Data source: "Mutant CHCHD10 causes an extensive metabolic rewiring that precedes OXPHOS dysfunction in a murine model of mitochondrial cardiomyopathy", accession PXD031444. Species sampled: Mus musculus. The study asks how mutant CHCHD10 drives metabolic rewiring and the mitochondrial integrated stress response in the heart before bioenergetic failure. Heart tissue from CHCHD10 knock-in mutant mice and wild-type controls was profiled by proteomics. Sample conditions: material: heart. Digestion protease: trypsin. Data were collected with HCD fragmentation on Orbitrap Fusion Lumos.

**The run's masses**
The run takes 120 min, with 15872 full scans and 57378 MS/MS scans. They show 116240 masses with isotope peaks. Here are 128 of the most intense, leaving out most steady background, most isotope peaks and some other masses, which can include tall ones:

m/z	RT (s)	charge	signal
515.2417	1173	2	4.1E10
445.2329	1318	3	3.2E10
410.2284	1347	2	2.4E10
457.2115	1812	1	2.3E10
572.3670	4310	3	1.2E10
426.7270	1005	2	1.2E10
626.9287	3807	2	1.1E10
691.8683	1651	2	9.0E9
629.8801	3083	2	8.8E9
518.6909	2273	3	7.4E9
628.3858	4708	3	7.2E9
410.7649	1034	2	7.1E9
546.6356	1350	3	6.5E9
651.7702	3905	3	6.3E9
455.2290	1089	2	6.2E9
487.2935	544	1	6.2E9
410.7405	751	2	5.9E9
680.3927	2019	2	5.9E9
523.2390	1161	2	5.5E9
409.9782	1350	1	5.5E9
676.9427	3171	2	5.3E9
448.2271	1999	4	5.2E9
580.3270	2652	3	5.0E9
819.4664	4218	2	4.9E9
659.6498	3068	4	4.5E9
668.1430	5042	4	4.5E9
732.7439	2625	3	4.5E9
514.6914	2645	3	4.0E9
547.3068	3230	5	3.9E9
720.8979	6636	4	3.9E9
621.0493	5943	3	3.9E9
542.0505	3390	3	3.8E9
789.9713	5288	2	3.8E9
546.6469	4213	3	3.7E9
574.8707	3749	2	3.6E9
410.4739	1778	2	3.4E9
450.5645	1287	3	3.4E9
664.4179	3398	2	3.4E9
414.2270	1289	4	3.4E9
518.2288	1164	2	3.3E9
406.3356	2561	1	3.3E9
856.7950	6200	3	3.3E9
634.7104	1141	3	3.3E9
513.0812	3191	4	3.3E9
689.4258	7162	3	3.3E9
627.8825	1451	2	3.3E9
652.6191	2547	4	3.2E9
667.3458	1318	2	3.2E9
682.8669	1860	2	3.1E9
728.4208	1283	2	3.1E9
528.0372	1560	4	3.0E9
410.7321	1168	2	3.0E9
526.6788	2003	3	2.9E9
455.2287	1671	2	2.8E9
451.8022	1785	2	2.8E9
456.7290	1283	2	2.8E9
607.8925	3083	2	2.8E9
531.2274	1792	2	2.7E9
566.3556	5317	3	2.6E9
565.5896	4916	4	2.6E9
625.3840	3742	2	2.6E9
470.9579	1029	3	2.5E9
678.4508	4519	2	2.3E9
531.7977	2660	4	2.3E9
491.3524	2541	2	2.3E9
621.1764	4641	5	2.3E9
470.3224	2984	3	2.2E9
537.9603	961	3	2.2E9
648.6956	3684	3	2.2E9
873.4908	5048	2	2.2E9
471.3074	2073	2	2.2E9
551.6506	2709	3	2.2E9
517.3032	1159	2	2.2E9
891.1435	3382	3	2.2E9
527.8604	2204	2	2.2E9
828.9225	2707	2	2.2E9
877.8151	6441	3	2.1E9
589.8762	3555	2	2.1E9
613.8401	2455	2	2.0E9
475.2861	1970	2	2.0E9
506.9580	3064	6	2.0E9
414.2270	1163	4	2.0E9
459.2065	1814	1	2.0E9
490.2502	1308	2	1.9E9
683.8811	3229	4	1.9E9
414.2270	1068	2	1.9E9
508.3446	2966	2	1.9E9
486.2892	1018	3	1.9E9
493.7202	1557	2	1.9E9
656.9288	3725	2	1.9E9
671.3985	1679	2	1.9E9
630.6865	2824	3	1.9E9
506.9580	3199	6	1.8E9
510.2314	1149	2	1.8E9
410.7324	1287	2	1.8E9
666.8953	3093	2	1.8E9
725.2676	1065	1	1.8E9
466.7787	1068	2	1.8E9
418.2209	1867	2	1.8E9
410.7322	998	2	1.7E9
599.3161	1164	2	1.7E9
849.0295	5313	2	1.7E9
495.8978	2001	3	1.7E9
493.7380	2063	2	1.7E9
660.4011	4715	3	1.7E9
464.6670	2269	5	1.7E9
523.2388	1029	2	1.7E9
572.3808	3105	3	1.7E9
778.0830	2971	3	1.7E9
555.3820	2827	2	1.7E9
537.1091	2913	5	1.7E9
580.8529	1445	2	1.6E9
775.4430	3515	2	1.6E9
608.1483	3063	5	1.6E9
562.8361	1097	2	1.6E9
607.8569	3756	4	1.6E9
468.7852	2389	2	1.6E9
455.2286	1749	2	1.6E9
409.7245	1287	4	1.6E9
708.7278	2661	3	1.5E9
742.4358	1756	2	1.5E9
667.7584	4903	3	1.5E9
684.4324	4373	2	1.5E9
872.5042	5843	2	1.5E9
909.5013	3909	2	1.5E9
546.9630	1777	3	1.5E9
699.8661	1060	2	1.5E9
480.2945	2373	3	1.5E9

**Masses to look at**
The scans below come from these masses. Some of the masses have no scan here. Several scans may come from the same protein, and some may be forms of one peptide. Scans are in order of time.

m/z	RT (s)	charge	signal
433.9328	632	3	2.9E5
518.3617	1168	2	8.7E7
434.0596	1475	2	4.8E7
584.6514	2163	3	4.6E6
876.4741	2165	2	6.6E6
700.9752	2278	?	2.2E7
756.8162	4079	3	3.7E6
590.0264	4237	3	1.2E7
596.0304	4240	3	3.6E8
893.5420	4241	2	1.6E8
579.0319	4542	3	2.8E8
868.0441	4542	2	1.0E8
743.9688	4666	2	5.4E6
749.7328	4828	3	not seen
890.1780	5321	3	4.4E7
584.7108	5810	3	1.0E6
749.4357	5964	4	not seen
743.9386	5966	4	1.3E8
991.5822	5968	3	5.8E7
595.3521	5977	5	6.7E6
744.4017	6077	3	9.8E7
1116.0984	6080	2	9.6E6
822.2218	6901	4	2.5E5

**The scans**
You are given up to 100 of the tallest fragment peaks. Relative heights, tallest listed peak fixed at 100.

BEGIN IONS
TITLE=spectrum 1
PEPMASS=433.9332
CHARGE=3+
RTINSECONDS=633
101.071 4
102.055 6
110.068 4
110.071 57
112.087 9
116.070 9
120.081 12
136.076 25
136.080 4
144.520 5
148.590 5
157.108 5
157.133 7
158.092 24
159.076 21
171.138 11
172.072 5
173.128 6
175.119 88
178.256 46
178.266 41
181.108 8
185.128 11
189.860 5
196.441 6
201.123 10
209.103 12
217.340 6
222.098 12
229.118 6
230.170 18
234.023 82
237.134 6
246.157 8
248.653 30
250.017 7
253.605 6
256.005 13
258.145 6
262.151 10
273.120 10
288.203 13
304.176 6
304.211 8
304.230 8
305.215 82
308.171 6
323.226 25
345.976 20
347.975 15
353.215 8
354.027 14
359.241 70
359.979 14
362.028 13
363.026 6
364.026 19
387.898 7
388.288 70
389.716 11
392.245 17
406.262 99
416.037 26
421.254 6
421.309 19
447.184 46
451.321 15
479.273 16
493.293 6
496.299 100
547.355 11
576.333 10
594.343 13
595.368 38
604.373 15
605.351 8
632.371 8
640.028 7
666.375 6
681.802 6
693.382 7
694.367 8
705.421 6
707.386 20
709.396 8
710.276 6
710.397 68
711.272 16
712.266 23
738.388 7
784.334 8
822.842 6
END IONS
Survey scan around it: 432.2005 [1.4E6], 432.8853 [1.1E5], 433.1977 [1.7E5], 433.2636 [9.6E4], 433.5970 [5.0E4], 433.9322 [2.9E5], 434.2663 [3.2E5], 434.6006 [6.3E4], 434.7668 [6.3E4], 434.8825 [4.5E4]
ID: TGNK[+304.2071]VHAIR - 99%
Fragment assignments: y4 = 496.299 | y1 = 175.119 | tag ion = 305.215 | y3 = 359.241 | imm H = 110.071 | y5 = 595.368 | y4++ = 248.653 | y1-NH3 = 158.092 | b2 = 159.076 | y4-NH3 = 479.273 | GNK[+304.2071] internal = 604.373 | y2 = 288.203 | b3 = 273.120 | imm R-NH3 = 112.087 | b4++ = 353.215 | VHAI internal = 421.254 | b4 = 705.421 | VHA internal = 308.171 | y1-H2O = 157.108

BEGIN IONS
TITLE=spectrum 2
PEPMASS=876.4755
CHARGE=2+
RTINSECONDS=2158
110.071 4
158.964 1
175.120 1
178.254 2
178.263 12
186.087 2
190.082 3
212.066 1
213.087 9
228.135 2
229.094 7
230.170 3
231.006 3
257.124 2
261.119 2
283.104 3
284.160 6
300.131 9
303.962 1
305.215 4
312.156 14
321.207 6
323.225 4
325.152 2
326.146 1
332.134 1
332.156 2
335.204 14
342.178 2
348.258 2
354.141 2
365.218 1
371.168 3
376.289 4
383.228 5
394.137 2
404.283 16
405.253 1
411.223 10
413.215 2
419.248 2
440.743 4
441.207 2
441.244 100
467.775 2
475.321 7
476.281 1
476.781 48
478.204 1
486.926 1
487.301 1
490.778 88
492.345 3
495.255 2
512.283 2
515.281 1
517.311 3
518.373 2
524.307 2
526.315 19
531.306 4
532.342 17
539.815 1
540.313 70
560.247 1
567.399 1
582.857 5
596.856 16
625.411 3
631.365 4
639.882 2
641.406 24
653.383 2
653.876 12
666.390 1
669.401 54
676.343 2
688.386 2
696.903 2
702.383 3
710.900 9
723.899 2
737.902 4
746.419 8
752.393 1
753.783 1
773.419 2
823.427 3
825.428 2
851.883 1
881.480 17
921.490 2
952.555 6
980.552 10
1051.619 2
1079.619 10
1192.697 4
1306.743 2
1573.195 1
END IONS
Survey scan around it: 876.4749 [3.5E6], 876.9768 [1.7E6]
ID: [+304.2071]-VAGHPDVVINNAAGN - 99%
Fragment assignments: VINN internal = 441.244 | b7++ = 490.778 | b8++ = 540.313 | b4 = 669.401 | a4 = 641.406 | b3 = 532.342 | b6 = 881.480 | b1 = 404.283 | b9++ = 596.856 | PDV internal = 312.156 | b10++ = 653.876 | b8 = 1079.619 | b7 = 980.552 | PDVV internal = 411.223 | NNA internal = 300.131 | b11++ = 710.900 | PD internal = 213.087 | b12++ = 746.419 | b2 = 475.321 | NN internal = 229.094 | a7 = 952.555 | tag ion = 305.215 | b9 = 1192.697 | a1 = 376.289 | b8-H2O++ = 531.306 | b12-NH3++ = 737.902 | imm H = 110.071 | y2 = 190.082 | b11-NH3++ = 702.383 | NNAA internal = 371.168 | y3 = 261.119 | INNA internal = 413.215 | IN internal = 228.135 | NAA internal = 257.124 | b10 = 1306.743 | NA internal = 186.087 | a8 = 1051.619 | INN internal = 342.178 | b13-NH3++ = 773.419 | PDVVI internal = 524.307 | y4 = 332.156 | y6 = 560.247

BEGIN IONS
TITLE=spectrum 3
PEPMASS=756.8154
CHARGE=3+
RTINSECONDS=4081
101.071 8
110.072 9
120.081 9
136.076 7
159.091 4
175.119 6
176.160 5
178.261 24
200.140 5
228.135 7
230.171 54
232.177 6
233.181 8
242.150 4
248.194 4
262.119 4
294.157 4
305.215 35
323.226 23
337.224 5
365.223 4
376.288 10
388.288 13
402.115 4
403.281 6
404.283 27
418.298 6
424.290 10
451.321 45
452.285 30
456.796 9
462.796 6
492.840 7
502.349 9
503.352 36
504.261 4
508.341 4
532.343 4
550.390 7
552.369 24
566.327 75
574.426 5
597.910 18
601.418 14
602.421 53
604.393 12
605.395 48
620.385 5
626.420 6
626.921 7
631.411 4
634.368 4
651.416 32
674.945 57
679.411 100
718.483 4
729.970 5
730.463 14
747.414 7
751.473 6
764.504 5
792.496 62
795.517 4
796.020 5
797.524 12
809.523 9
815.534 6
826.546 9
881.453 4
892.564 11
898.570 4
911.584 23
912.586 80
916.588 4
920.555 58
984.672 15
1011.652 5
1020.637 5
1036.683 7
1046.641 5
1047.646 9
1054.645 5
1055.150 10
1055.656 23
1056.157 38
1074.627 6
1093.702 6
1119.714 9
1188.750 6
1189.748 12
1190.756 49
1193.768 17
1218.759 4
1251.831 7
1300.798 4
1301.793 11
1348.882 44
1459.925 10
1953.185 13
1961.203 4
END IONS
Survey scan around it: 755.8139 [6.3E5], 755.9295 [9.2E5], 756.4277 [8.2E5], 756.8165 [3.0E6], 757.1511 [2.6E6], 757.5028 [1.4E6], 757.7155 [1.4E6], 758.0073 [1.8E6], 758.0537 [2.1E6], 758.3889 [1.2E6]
ID: [+304.2071]-FNIIQPGPIK[+304.2071]TK[+304.2071] - 99%
Fragment assignments: b3 = 679.411 | b2 = 566.327 | b4 = 792.496 | b5 = 920.555 | y7++ = 674.945 | y1 = 451.321 | y7 = 1348.882 | tag ion = 305.215 | a3 = 651.416 | b1 = 452.285 | y2 = 552.369 | y5++ = 597.910 | y3 = 984.672 | y8-NH3++ = 730.463 | PGPIK[+304.2071] internal = 797.524 | a5 = 892.564 | a1 = 424.290 | y8-NH3 = 1459.925 | imm F = 120.081 | imm Q = 101.071 | y3++ = 492.840 | y6 = 1251.831 | NI internal = 228.135 | y6++ isotope = 626.921 | b7 = 1074.627 | y6++ = 626.420 | a4 = 764.504 | y9++ isotope = 796.020 | y8-H2O++ = 729.970 | NI-CO internal = 200.140 | IQ internal = 242.150 | PGPIK[+304.2071]T internal = 898.570 | y9++ = 795.517
Further peaks fit a co-eluting peptide: [+304.2071]-VVVPPLPGK[+304.2071] (2+), giving b2 = 503.352 | y2 = 508.341 | b3 = 602.421 | y3 = 605.395 | y4 = 718.483 | y5 = 815.534 | y6 = 912.586 | y7 = 1011.652

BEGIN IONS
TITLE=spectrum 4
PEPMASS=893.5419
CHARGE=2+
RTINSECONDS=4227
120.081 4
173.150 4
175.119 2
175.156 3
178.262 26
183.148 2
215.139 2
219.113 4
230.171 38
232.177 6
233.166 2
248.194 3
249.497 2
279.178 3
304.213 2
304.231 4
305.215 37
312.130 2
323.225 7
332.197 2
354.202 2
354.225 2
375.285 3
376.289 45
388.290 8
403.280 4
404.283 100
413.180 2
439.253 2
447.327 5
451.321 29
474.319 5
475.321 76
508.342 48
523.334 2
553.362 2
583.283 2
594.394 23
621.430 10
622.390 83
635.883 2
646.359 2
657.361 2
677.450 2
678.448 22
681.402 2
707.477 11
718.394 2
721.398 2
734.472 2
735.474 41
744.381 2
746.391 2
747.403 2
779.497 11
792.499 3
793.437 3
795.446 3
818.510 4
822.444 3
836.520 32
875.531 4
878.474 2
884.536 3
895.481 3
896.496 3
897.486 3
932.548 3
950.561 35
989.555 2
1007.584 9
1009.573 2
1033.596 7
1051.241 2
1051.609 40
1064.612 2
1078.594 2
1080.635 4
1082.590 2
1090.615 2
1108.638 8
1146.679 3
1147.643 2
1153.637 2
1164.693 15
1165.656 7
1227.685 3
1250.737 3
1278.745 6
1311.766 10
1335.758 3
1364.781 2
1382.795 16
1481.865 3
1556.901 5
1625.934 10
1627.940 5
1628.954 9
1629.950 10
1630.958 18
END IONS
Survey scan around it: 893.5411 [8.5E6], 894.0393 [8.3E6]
ID: [+304.2071]-VAFITGGGTGLGK[+304.2071] - 99%
Fragment assignments: b1 = 404.283 | b3 = 622.390 | b2 = 475.321 | y2 = 508.342 | a1 = 376.289 | b4 = 735.474 | y9 = 1051.609 | tag ion = 305.215 | b7 = 950.561 | b5 = 836.520 | y1 = 451.321 | a3 = 594.394 | y4 = 678.448 | y12 = 1382.795 | y10 = 1164.693 | y5 = 779.497 | a4 = 707.477 | y3 = 621.430 | y11 = 1311.766 | b8 = 1007.584 | b9 = 1108.638 | b10 = 1165.656 | y9-H2O = 1033.596 | b11 = 1278.745 | a2 = 447.327 | imm F = 120.081 | b6-H2O = 875.531 | b5-H2O = 818.510 | a9 = 1080.635 | AF internal = 219.113 | b7-H2O = 932.548 | a11 = 1250.737 | b12 = 1335.758 | y10-H2O = 1146.679 | parent-H2O++ = 884.536 | y12-H2O = 1364.781 | b10-H2O = 1147.643 | IT internal = 215.139 | AFI internal = 332.197 | b9-H2O = 1090.615

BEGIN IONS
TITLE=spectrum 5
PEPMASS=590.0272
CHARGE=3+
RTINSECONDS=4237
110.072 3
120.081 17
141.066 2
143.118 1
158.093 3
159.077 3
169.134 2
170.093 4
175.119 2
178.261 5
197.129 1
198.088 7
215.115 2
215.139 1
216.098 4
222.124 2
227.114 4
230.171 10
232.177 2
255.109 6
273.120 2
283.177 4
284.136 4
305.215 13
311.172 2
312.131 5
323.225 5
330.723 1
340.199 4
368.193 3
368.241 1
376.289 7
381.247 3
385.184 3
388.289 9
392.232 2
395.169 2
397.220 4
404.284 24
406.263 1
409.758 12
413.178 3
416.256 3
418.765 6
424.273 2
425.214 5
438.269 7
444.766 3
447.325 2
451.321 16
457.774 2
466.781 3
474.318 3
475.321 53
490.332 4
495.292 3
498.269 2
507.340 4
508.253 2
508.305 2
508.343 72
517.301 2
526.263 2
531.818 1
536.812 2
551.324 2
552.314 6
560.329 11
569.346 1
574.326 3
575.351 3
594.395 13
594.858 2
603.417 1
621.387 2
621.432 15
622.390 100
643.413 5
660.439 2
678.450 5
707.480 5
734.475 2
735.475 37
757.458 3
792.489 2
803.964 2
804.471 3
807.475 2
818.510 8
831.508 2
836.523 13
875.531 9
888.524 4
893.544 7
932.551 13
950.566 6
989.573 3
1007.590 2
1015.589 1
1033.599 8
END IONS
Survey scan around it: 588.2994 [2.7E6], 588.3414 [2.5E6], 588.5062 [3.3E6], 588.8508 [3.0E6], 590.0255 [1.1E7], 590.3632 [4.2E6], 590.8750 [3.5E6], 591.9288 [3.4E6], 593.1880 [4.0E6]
Relative to scan 4, the neutral mass is about 18.01 Da lighter. The peaks in common include scan 4's b4, b5, b7, b8, y1, y2, y3 and y4. Moved by the same mass: that scan's y9 to 1033.599.
ID: [+304.2071]-VAFITGGGT[-18.0106]GLGK[+304.2071] - 65% / [+304.2071]-VAFIT[-18.0106]GGGTGLGK[+304.2071] - 20%
Same sequence; the site is what is uncertain.
Fragment assignments, assuming the first: b3 = 622.390 | y2 = 508.343 | b2 = 475.321 | b4 = 735.475 | b1 = 404.284 | imm F = 120.081 | y1 = 451.321 | y3 = 621.432 | b5 = 836.523 | tag ion = 305.215 | y8 = 932.551 | a3 = 594.395 | y6++ = 409.758 | y7 = 875.531 | y9 = 1033.599 | y6 = 818.510 | y7++ = 438.269 | a1 = 376.289 | GGT[-18.0106] internal = 198.088 | b6 = 893.544 | GGGT[-18.0106] internal = 255.109 | b7 = 950.566 | a4 = 707.480 | y4 = 678.450 | y2-H2O = 490.332 | TGG internal = 216.098 | y5++ = 381.247 | b8-H2O = 989.573 | TG internal = 159.077 | y8++ = 466.781 | b8 = 1007.590 | GT[-18.0106] internal = 141.066 | y9++ = 517.301 | y8-H2O++ = 457.774 | y4-H2O = 660.439 | GT[-18.0106]GL internal = 311.172 | a2 = 447.325 | TGGG internal = 273.120 | IT internal = 215.139 | y3-H2O = 603.417 | y9-H2O = 1015.589 | IT-H2O internal = 197.129

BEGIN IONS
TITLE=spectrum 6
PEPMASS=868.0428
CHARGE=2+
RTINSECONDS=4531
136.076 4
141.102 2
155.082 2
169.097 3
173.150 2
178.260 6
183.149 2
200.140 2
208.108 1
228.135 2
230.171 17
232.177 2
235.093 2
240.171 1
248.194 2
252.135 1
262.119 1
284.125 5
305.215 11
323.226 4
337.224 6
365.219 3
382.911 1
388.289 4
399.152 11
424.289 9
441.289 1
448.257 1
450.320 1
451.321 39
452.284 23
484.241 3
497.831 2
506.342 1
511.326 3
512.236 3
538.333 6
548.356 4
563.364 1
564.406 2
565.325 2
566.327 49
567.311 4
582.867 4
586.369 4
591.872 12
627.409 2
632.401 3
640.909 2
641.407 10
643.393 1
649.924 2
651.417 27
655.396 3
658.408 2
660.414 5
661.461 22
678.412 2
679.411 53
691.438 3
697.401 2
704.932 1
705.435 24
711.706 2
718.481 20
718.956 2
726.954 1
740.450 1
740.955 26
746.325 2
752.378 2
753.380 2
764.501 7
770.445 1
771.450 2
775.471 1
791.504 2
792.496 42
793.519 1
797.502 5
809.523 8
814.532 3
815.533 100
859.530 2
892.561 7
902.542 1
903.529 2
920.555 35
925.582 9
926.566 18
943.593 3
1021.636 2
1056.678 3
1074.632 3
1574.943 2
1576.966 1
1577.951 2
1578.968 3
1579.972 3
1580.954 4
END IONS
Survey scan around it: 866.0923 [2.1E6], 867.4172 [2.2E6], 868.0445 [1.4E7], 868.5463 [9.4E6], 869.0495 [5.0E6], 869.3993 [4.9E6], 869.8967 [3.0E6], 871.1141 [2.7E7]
Compared with scan 3, this peptide measures about 533.35 Da lighter. Recurring here: scan 3's b1, b2, b3, b4, b5, b7 and y1. Shifted by that mass: scan 3's y6 to 718.481 (y4 here), y7 to 815.533 (y5 here).
ID: [+304.2071]-FNIIQPGPIK[+304.2071] - 99%
Fragment assignments: y5 = 815.533 | b3 = 679.411 | b2 = 566.327 | b4 = 792.496 | y1 = 451.321 | b5 = 920.555 | a3 = 651.417 | b1 = 452.284 | y3 = 661.461 | y4 = 718.481 | y6-NH3 = 926.566 | tag ion = 305.215 | a1 = 424.289 | a4 = 764.501 | a5 = 892.561 | a2 = 538.333 | y6 = 943.593 | PGPI internal = 365.219 | b7 = 1074.632 | y7 = 1056.678 | b5-NH3 = 903.529 | NI internal = 228.135 | PG internal = 155.082 | y2 = 564.406 | parent-NH3++ = 859.530 | NI-CO internal = 200.140 | PGP internal = 252.135 | b4-NH3 = 775.471 | b5-H2O = 902.542

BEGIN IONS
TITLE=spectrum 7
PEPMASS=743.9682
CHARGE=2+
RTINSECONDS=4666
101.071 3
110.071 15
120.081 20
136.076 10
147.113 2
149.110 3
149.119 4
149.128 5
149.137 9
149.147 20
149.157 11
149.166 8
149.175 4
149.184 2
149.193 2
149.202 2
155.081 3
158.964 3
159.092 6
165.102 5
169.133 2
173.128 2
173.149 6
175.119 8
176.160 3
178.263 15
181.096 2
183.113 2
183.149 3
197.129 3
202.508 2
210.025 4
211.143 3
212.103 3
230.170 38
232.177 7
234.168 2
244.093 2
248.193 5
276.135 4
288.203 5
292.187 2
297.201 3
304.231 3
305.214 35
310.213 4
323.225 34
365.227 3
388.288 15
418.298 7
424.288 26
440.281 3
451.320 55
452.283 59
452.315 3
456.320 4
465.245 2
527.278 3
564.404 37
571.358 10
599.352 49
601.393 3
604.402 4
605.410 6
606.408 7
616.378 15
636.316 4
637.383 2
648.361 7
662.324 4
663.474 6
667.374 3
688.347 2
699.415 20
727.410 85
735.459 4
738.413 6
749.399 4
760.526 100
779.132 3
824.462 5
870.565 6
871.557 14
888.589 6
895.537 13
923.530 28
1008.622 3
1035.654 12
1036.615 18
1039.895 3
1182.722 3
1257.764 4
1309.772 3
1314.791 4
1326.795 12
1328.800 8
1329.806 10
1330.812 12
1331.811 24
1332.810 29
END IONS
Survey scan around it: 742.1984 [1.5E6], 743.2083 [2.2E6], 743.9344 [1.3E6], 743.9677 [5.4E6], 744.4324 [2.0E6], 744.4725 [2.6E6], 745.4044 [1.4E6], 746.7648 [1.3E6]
ID: [+304.2071]-FFQPVLK[+304.2071] - 99%
Fragment assignments: y4 = 760.526 | b3 = 727.410 | b1 = 452.283 | y1 = 451.320 | b2 = 599.352 | y2 = 564.404 | tag ion = 305.214 | b5 = 923.530 | a1 = 424.288 | a3 = 699.415 | imm F = 120.081 | b6 = 1036.615 | y5-NH3 = 871.557 | a5 = 895.537 | y6 = 1035.654 | a2 = 571.358 | y5 = 888.589 | y3 = 663.474 | b4 = 824.462 | FQ internal = 276.135 | PVL internal = 310.213 | parent-NH3++ = 735.459 | imm Q = 101.071 | a6 = 1008.622 | PV internal = 197.129 | PV-CO internal = 169.133

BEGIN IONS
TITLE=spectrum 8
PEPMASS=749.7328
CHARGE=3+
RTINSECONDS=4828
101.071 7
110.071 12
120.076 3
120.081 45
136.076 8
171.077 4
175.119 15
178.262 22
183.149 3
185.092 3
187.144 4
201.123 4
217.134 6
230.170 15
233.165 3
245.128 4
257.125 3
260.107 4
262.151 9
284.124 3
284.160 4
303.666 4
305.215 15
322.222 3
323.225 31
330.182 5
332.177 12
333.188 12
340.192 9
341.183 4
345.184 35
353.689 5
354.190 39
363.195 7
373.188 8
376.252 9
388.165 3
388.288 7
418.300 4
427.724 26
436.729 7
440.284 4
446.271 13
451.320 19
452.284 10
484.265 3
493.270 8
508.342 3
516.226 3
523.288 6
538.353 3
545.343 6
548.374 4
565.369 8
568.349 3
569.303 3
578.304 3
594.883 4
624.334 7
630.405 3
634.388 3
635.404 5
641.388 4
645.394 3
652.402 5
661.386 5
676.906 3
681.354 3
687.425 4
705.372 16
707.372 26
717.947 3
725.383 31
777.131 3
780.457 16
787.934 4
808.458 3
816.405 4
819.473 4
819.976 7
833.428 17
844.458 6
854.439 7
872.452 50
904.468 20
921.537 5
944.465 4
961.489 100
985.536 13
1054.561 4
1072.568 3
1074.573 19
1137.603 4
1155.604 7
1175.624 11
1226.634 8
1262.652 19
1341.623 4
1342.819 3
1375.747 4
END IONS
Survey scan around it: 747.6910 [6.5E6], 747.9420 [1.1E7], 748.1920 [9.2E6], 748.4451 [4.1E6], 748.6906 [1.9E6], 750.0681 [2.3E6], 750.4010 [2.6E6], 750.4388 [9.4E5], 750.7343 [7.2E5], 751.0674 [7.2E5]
ID: [+304.2071]-AM[+15.9949]TTFLSTLGAQC[+57.0215]VIASR - 99%
Fragment assignments: y9 = 961.489 | b5 = 872.452 | imm F = 120.081 | b4 = 725.383 | b4-H2O = 707.372 | y8 = 904.468 | y10 = 1074.573 | y12 = 1262.652 | y7 = 833.428 | y6 = 705.372 | y1 = 175.119 | tag ion = 305.215 | b6 = 985.536 | y4 = 446.271 | y3 = 333.188 | y11 = 1175.624 | b1 = 376.252 | y2 = 262.151 | C[+57.0215]VI internal = 373.188 | b5-H2O = 854.439 | imm Q = 101.071 | b8-H2O = 1155.604 | b3 = 624.334 | y5 = 545.343 | b2 = 523.288 | a5 = 844.458 | b4-CH4SO = 661.386 | b6-CH4SO = 921.537 | LS internal = 201.123 | y7-NH3 = 816.405 | y2-NH3 = 245.128 | y9-NH3 = 944.465 | y13 = 1375.747 | b7-H2O = 1054.561 | C[+57.0215]V internal = 260.107 | b7 = 1072.568 | b5-CH4SO = 808.458 | GAQ internal = 257.125 | QC[+57.0215]V internal = 388.165

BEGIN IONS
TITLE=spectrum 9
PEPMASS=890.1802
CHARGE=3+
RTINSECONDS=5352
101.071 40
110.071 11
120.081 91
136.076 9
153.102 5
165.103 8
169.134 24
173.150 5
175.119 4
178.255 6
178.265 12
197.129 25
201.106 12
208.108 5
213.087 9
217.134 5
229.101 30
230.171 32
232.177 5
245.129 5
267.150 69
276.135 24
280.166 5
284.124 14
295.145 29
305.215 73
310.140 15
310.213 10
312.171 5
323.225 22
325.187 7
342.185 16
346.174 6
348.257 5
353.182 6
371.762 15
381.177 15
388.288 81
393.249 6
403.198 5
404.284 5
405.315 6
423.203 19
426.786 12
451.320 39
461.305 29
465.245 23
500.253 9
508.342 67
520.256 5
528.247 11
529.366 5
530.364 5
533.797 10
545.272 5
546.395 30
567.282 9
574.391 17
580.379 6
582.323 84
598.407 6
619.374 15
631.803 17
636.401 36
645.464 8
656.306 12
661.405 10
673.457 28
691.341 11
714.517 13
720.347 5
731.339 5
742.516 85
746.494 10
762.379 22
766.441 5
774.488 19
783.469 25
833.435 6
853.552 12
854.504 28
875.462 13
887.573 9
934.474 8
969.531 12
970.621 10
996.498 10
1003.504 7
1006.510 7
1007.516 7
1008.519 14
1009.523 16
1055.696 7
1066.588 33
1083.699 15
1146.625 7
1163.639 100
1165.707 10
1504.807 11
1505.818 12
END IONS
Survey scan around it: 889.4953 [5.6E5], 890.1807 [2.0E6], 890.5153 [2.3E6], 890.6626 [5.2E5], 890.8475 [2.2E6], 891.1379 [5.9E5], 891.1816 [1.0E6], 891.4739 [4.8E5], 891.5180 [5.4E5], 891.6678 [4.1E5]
ID: FFQPVLK[+304.2071]PMLPPDAFQGK[+304.2071] - 99%
Fragment assignments: y8 = 1163.639 | imm F = 120.081 | PVLK[+304.2071] internal = 742.516 | y8++ = 582.323 | tag ion = 305.215 | a2 = 267.150 | y2 = 508.342 | imm Q = 101.071 | y1 = 451.320 | y3 = 636.401 | y7 = 1066.588 | b2 = 295.145 | y5 = 854.504 | y4 = 783.469 | LK[+304.2071]PM internal = 774.488 | b3 = 423.203 | PML internal = 342.185 | PPDA internal = 381.177 | y3-NH3 = 619.374 | PPD internal = 310.140 | PDA internal = 284.124 | PPDAFQ internal = 656.306 | y6 = 969.531 | y11 isotope = 1505.818 | PPDAF internal = 528.247 | y11 = 1504.807 | y7++ = 533.797 | K[+304.2071]PM internal = 661.405 | PVL internal = 310.213 | VLK[+304.2071] internal = 645.464 | QPV internal = 325.187 | y4-NH3 = 766.441 | b4 = 520.256

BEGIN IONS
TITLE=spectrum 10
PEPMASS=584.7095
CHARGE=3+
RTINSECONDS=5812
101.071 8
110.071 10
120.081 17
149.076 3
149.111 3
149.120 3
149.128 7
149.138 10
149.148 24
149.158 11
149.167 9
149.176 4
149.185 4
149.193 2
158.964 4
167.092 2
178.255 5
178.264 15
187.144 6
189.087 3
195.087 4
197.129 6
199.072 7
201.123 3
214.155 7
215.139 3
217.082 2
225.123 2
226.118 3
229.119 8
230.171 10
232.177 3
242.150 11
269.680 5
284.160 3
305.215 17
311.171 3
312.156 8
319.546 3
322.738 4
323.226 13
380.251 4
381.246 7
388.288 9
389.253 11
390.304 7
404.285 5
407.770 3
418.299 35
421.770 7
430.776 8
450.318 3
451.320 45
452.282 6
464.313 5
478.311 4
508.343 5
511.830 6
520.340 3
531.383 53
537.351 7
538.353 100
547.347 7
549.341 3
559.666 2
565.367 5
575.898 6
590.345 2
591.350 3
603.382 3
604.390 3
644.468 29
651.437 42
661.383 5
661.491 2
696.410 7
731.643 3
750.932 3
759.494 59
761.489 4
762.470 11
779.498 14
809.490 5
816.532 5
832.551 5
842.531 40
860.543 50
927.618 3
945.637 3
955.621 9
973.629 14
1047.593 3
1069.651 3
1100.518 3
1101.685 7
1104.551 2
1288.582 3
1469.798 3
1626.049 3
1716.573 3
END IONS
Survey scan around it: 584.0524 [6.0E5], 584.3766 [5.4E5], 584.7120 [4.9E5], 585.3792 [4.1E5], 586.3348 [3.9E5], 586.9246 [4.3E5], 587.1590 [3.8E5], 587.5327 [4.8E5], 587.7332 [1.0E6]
ID: [+304.2071]-LLLDTLQLSK[+304.2071] - 99%
Fragment assignments: y2 = 538.353 | b4 = 759.494 | b2 = 531.383 | b5 = 860.543 | y1 = 451.320 | y3 = 651.437 | b5-H2O = 842.531 | b1 = 418.299 | b3 = 644.468 | tag ion = 305.215 | y4 = 779.498 | b6 = 973.629 | LQ internal = 242.150 | y4-NH3 = 762.470 | b6-H2O = 955.621 | imm Q = 101.071 | LD internal = 229.119 | y4-H2O++ = 381.246 | a1 = 390.304 | DT-H2O internal = 199.072 | LQ-CO internal = 214.155 | b7 = 1101.685 | TL-H2O internal = 197.129 | TL-CO internal = 187.144 | y2++ = 269.680 | a5 = 832.551 | y4-H2O = 761.489 | y2-H2O = 520.340 | TL internal = 215.139 | a6 = 945.637 | DT-CO internal = 189.087 | LS internal = 201.123 | DT internal = 217.082

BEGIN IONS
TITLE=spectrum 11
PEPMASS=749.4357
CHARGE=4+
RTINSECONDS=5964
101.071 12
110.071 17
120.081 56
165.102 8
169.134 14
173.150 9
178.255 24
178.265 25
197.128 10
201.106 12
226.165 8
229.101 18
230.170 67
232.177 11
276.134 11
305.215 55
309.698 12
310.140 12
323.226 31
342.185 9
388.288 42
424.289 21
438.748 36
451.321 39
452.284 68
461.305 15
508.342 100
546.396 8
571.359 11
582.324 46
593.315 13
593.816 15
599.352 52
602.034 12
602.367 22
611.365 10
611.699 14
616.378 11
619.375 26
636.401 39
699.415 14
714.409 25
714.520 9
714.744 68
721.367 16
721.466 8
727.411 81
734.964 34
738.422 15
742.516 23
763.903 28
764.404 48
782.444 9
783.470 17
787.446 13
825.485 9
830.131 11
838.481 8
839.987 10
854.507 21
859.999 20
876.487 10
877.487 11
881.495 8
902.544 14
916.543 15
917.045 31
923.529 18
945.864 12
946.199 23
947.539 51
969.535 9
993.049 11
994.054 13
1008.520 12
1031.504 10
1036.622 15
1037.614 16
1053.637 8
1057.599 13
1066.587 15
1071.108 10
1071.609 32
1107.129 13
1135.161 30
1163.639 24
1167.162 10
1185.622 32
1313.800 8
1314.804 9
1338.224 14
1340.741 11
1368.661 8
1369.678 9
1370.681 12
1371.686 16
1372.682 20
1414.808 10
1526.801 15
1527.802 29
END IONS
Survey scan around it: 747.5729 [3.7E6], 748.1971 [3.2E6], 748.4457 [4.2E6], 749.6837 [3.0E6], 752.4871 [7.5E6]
ID: no reliable match

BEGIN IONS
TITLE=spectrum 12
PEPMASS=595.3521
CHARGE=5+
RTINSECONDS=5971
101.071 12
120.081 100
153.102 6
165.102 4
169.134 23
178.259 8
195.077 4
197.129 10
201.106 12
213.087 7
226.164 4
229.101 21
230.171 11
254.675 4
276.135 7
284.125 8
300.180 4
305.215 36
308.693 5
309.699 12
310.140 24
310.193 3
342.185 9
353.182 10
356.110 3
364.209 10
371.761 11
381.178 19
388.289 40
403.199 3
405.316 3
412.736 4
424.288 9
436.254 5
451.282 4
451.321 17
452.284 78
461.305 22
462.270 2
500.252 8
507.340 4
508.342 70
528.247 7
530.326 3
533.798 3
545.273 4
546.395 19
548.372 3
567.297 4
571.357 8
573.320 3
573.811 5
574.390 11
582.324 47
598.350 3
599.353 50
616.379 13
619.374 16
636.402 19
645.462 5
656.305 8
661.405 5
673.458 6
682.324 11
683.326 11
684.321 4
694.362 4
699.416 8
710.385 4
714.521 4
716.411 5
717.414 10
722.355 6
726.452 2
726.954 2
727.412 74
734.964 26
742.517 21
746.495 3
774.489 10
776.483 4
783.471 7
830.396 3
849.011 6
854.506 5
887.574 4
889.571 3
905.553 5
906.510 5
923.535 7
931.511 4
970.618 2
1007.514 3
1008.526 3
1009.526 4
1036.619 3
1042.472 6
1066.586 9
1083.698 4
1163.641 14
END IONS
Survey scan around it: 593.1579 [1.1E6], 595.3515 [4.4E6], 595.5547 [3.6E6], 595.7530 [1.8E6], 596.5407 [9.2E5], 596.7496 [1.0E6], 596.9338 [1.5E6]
Against scan 9, the neutral mass is about 304.21 Da heavier. Shared peaks include that scan's y2, y3, y4, y5, y7, y7++, y8 and y8++. Shifted by that mass: that scan's b2 to 599.353, b3 to 727.412.
ID: [+304.2071]-FFQPVLK[+304.2071]PMLPPDAFQGK[+304.2071] - 99%
Fragment assignments: imm F = 120.081 | b1 = 452.284 | b3 = 727.412 | y2 = 508.342 | b2 = 599.353 | y8++ = 582.324 | tag ion = 305.215 | b7++ = 734.964 | PPD internal = 310.140 | PV-CO internal = 169.134 | PM internal = 229.101 | PVLK[+304.2071] internal = 742.517 | LK[+304.2071] internal = 546.395 | y3 = 636.402 | PPDA internal = 381.178 | y1 = 451.321 | y3-NH3 = 619.374 | y8 = 1163.641 | PM-CO internal = 201.106 | imm Q = 101.071 | PV internal = 197.129 | b8-H2O++ = 774.489 | a1 = 424.288 | y7 = 1066.586 | PML internal = 342.185 | a3 = 699.416 | PPDAFQ internal = 656.305 | a2 = 571.357 | PDA internal = 284.125 | y4 = 783.471 | PD internal = 213.087 | FQ internal = 276.135 | PPDAF internal = 528.247 | b5 = 923.535 | b9++ = 849.011 | y5 = 854.506 | VLK[+304.2071] internal = 645.462 | y8-NH3++ = 573.811 | b5-NH3 = 906.510 | b10++ = 905.553 | K[+304.2071]PM internal = 661.405 | y1++ = 226.164 | y2++ = 254.675 | b3-NH3 = 710.385 | y7++ = 533.798 | y8-H2O++ = 573.320 | b6 = 1036.619 | y3-NH3++ = 310.193 | b7-NH3++ isotope = 726.954 | b7-NH3++ = 726.452

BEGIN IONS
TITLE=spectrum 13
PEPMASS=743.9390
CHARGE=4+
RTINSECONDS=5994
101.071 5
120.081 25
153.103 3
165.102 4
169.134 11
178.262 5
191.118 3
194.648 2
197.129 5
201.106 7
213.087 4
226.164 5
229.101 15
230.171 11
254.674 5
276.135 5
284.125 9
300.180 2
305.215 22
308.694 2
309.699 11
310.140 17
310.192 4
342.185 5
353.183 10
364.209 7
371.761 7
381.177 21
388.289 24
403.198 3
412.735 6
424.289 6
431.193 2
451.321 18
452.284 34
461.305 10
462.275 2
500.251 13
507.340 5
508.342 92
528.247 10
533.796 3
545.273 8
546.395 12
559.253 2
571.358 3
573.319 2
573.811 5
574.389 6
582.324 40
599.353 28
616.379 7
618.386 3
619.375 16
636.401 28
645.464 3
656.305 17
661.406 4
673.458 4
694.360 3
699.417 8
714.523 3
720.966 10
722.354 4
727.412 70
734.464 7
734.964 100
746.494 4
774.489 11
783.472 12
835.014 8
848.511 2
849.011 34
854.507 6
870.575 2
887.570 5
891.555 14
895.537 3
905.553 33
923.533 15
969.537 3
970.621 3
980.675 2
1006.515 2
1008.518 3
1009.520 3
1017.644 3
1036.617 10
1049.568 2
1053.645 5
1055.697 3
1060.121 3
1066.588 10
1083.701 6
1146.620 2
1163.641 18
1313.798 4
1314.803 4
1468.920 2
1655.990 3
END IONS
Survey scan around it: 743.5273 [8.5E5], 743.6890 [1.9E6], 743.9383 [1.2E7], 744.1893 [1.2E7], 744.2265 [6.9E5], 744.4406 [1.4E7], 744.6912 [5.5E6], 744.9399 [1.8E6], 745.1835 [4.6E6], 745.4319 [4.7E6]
The same neutral mass as scan 12, at another charge and at about the same time. Shared peaks include that scan's y2++, y3, y4, y5, y7, y7++, y8 and y8++.
ID: [+304.2071]-FFQPVLK[+304.2071]PMLPPDAFQGK[+304.2071] - 99%
Fragment assignments: b7++ = 734.964 | y2 = 508.342 | b3 = 727.412 | y8++ = 582.324 | b9++ = 849.011 | b1 = 452.284 | b10++ = 905.553 | y3 = 636.401 | b2 = 599.353 | imm F = 120.081 | tag ion = 305.215 | PPDA internal = 381.177 | y1 = 451.321 | y8 = 1163.641 | PPD internal = 310.140 | PPDAFQ internal = 656.305 | y3-NH3 = 619.375 | b5 = 923.533 | PM internal = 229.101 | LK[+304.2071] internal = 546.395 | y4 = 783.472 | b8-H2O++ = 774.489 | PV-CO internal = 169.134 | b6 = 1036.617 | PPDAF internal = 528.247 | y7 = 1066.588 | PDA internal = 284.125 | a3 = 699.417 | PM-CO internal = 201.106 | y5 = 854.507 | a1 = 424.289 | y2++ = 254.674 | y8-NH3++ = 573.811 | PML internal = 342.185 | FQ internal = 276.135 | y1++ = 226.164 | imm Q = 101.071 | PV internal = 197.129 | PD internal = 213.087 | K[+304.2071]PM internal = 661.406 | y3-NH3++ = 310.192 | y6 = 969.537 | a5 = 895.537 | y7++ = 533.796 | VLK[+304.2071] internal = 645.464 | a2 = 571.358 | b13++ = 1060.121 | y8-NH3 = 1146.620 | y7-NH3 = 1049.568 | PDAF internal = 431.193 | PDAFQ internal = 559.253 | y8-H2O++ = 573.319 | b7 = 1468.920

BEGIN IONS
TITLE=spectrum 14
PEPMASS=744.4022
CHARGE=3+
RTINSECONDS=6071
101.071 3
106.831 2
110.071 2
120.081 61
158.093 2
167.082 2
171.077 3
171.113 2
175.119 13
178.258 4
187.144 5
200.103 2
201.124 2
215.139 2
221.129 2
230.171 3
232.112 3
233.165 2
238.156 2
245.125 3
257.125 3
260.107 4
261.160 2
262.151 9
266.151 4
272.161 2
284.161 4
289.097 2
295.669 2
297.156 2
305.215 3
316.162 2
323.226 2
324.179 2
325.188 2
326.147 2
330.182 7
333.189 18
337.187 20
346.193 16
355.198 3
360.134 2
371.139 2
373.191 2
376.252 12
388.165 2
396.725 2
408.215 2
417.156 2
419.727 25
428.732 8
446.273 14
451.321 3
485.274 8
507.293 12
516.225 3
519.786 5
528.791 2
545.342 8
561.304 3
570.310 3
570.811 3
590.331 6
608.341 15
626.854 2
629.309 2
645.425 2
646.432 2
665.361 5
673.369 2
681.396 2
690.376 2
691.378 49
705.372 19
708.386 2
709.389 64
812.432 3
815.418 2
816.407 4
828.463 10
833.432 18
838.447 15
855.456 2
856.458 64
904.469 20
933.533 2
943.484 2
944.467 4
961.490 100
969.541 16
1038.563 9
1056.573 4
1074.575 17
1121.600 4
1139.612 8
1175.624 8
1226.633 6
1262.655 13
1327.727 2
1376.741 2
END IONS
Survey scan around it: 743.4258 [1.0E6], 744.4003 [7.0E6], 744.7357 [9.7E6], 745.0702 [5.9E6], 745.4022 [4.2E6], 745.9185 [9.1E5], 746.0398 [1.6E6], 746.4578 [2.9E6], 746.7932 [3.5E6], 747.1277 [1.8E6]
Against scan 8, the neutral mass is about 15.99 Da lighter. The peaks in common include scan 8's y5, y6, y7, y8, y9, y10, y11 and y12. Moved by the same mass: scan 8's b2 to 507.293, b3 to 608.341, b4 to 709.389, b5 to 856.458, b6 to 969.541.
ID: [+304.2071]-AMTTFLSTLGAQC[+57.0215]VIASR - 99%
Fragment assignments: y9 = 961.490 | b5 = 856.458 | b4 = 709.389 | imm F = 120.081 | b4-H2O = 691.378 | y8 = 904.469 | y6 = 705.372 | y7 = 833.432 | y3 = 333.189 | y10 = 1074.575 | b6 = 969.541 | b3 = 608.341 | b5-H2O = 838.447 | y4 = 446.273 | y12 = 1262.655 | y1 = 175.119 | b1 = 376.252 | b2 = 507.293 | a5 = 828.463 | y2 = 262.151 | b7-H2O = 1038.563 | y11 = 1175.624 | b8-H2O = 1139.612 | y5 = 545.342 | b3-H2O = 590.331 | TL-CO internal = 187.144 | y9-NH3 = 944.467 | b7 = 1056.573 | y7-NH3 = 816.407 | C[+57.0215]V internal = 260.107 | y2-NH3 = 245.125 | y15++ = 812.432 | tag ion = 305.215 | imm Q = 101.071 | C[+57.0215]V-CO internal = 232.112 | GAQ internal = 257.125 | FL-CO internal = 233.165 | GAQC[+57.0215] internal = 417.156 | TLG internal = 272.161 | a4 = 681.396 | QC[+57.0215]V internal = 388.165 | y10-H2O++ = 528.791 | y3-NH3 = 316.162 | C[+57.0215]VI internal = 373.191 | y1-NH3 = 158.093 | y7-H2O++ = 408.215 | QC[+57.0215] internal = 289.097 | AQC[+57.0215] internal = 360.134 | y9-H2O = 943.484 | TL internal = 215.139 | AQ internal = 200.103 | b10 = 1327.727 | FL internal = 261.160 | LG internal = 171.113 | y7-H2O = 815.418 | LS internal = 201.124

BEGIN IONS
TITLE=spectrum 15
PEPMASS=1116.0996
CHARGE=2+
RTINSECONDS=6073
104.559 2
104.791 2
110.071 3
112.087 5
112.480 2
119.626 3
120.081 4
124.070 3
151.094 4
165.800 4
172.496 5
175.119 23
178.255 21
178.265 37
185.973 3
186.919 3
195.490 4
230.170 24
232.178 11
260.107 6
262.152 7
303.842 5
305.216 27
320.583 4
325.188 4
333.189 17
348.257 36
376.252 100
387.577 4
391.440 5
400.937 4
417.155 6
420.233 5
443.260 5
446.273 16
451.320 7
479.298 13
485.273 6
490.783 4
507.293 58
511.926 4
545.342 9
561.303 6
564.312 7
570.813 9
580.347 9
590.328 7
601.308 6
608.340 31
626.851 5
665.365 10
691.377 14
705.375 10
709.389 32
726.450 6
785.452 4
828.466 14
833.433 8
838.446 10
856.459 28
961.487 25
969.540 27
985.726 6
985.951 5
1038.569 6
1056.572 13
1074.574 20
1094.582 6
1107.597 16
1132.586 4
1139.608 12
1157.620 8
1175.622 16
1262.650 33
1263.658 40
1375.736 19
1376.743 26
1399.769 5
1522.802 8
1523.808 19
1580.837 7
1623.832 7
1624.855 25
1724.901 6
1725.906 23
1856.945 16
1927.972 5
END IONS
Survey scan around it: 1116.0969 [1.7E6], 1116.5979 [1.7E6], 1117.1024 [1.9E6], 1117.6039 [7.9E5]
Same neutral mass as scan 14, in a different charge state and at about the same time. Shared peaks include that scan's y4, y5, y6, y7, y9, y10, y11 and y12.
ID: [+304.2071]-AMTTFLSTLGAQC[+57.0215]VIASR - 99%
Fragment assignments: b1 = 376.252 | b2 = 507.293 | y12 isotope = 1263.658 | a1 = 348.257 | y12 = 1262.650 | b4 = 709.389 | b3 = 608.340 | b5 = 856.459 | tag ion = 305.216 | b6 = 969.540 | y13 isotope = 1376.743 | y9 = 961.487 | y1 = 175.119 | y10 = 1074.574 | y13 = 1375.736 | y3 = 333.189 | y11 = 1175.622 | y4 = 446.273 | b4-H2O = 691.377 | a5 = 828.466 | a2 = 479.298 | b7 = 1056.572 | b8-H2O = 1139.608 | y6 = 705.375 | b5-H2O = 838.446 | y5 = 545.342 | a3 = 580.347 | y14 = 1522.802 | y7 = 833.433 | b8 = 1157.620 | y2 = 262.152 | b3-H2O = 590.328 | b7-H2O = 1038.569 | GAQC[+57.0215] internal = 417.155 | C[+57.0215]V internal = 260.107 | y16 = 1724.901 | imm R-NH3 = 112.087 | imm F = 120.081

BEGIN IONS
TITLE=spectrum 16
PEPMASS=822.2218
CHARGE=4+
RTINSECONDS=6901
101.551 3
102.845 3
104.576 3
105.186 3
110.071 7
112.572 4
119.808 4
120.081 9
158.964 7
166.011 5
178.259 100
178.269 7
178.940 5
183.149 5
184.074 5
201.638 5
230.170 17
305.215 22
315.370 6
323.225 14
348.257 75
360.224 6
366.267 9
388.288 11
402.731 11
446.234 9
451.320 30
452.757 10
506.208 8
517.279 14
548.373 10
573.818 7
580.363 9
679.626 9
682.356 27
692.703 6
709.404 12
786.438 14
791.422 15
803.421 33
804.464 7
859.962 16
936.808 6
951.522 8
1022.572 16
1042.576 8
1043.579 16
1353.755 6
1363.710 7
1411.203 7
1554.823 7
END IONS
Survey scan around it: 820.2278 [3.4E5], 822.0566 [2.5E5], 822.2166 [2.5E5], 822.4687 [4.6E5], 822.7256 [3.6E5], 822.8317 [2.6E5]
ID: [+304.2071]-ERVDELTTDLEILK[+304.2071]AEIEEK[+304.2071] - 90%
Fragment assignments: b11++ = 803.421 | y1 = 451.320 | b9++ = 682.356 | tag ion = 305.215 | b12++ = 859.962 | y6 = 1022.572 | b4-H2O = 786.438 | y3 = 709.404 | b4++ = 402.731 | y2 = 580.363 | b9 = 1363.710 | b18++ = 1353.755

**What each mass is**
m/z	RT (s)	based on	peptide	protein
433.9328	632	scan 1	TGNK[+304.2071]VHAIR	Decr1
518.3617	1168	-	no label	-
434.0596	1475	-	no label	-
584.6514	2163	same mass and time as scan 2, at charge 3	[+304.2071]-VAGHPDVVINNAAGN	Decr1
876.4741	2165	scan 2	[+304.2071]-VAGHPDVVINNAAGN	Decr1
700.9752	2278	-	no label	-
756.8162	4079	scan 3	[+304.2071]-FNIIQPGPIK[+304.2071]TK[+304.2071]	Decr1
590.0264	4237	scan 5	[+304.2071]-VAFITGGGT[-18.0106]GLGK[+304.2071] (site uncertain)	Decr1
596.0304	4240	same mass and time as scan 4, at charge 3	[+304.2071]-VAFITGGGTGLGK[+304.2071]	Decr1
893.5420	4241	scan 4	[+304.2071]-VAFITGGGTGLGK[+304.2071]	Decr1
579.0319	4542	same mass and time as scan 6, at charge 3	[+304.2071]-FNIIQPGPIK[+304.2071]	Decr1
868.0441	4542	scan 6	[+304.2071]-FNIIQPGPIK[+304.2071]	Decr1
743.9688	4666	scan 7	[+304.2071]-FFQPVLK[+304.2071]	Decr1
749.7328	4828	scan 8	[+304.2071]-AM[+15.9949]TTFLSTLGAQC[+57.0215]VIASR	Decr1
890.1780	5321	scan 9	FFQPVLK[+304.2071]PMLPPDAFQGK[+304.2071]	Decr1
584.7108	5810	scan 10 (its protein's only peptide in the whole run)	[+304.2071]-LLLDTLQLSK[+304.2071]	Inppl1 (rests on one peptide)
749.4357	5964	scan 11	no label	-
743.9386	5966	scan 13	[+304.2071]-FFQPVLK[+304.2071]PMLPPDAFQGK[+304.2071]	Decr1
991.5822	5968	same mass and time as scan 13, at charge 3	[+304.2071]-FFQPVLK[+304.2071]PMLPPDAFQGK[+304.2071]	Decr1
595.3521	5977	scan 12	[+304.2071]-FFQPVLK[+304.2071]PMLPPDAFQGK[+304.2071]	Decr1
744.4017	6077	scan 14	[+304.2071]-AMTTFLSTLGAQC[+57.0215]VIASR	Decr1
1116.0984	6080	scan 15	[+304.2071]-AMTTFLSTLGAQC[+57.0215]VIASR	Decr1
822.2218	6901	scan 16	[+304.2071]-ERVDELTTDLEILK[+304.2071]AEIEEK[+304.2071]	Dctn1

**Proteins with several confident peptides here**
- Scans 1, 2, 3, 4, 5, 6, 7, 8, 9, 12, 13, 14 and 15: 8 peptides of 2,4-dienoyl-CoA reductase [(3E)-enoyl-CoA-producing], mitochondrial (Decr1, Q9CQ62). These scans cover residues 43-91, 107-115, 134-148 and 235-246 of its 335 residues.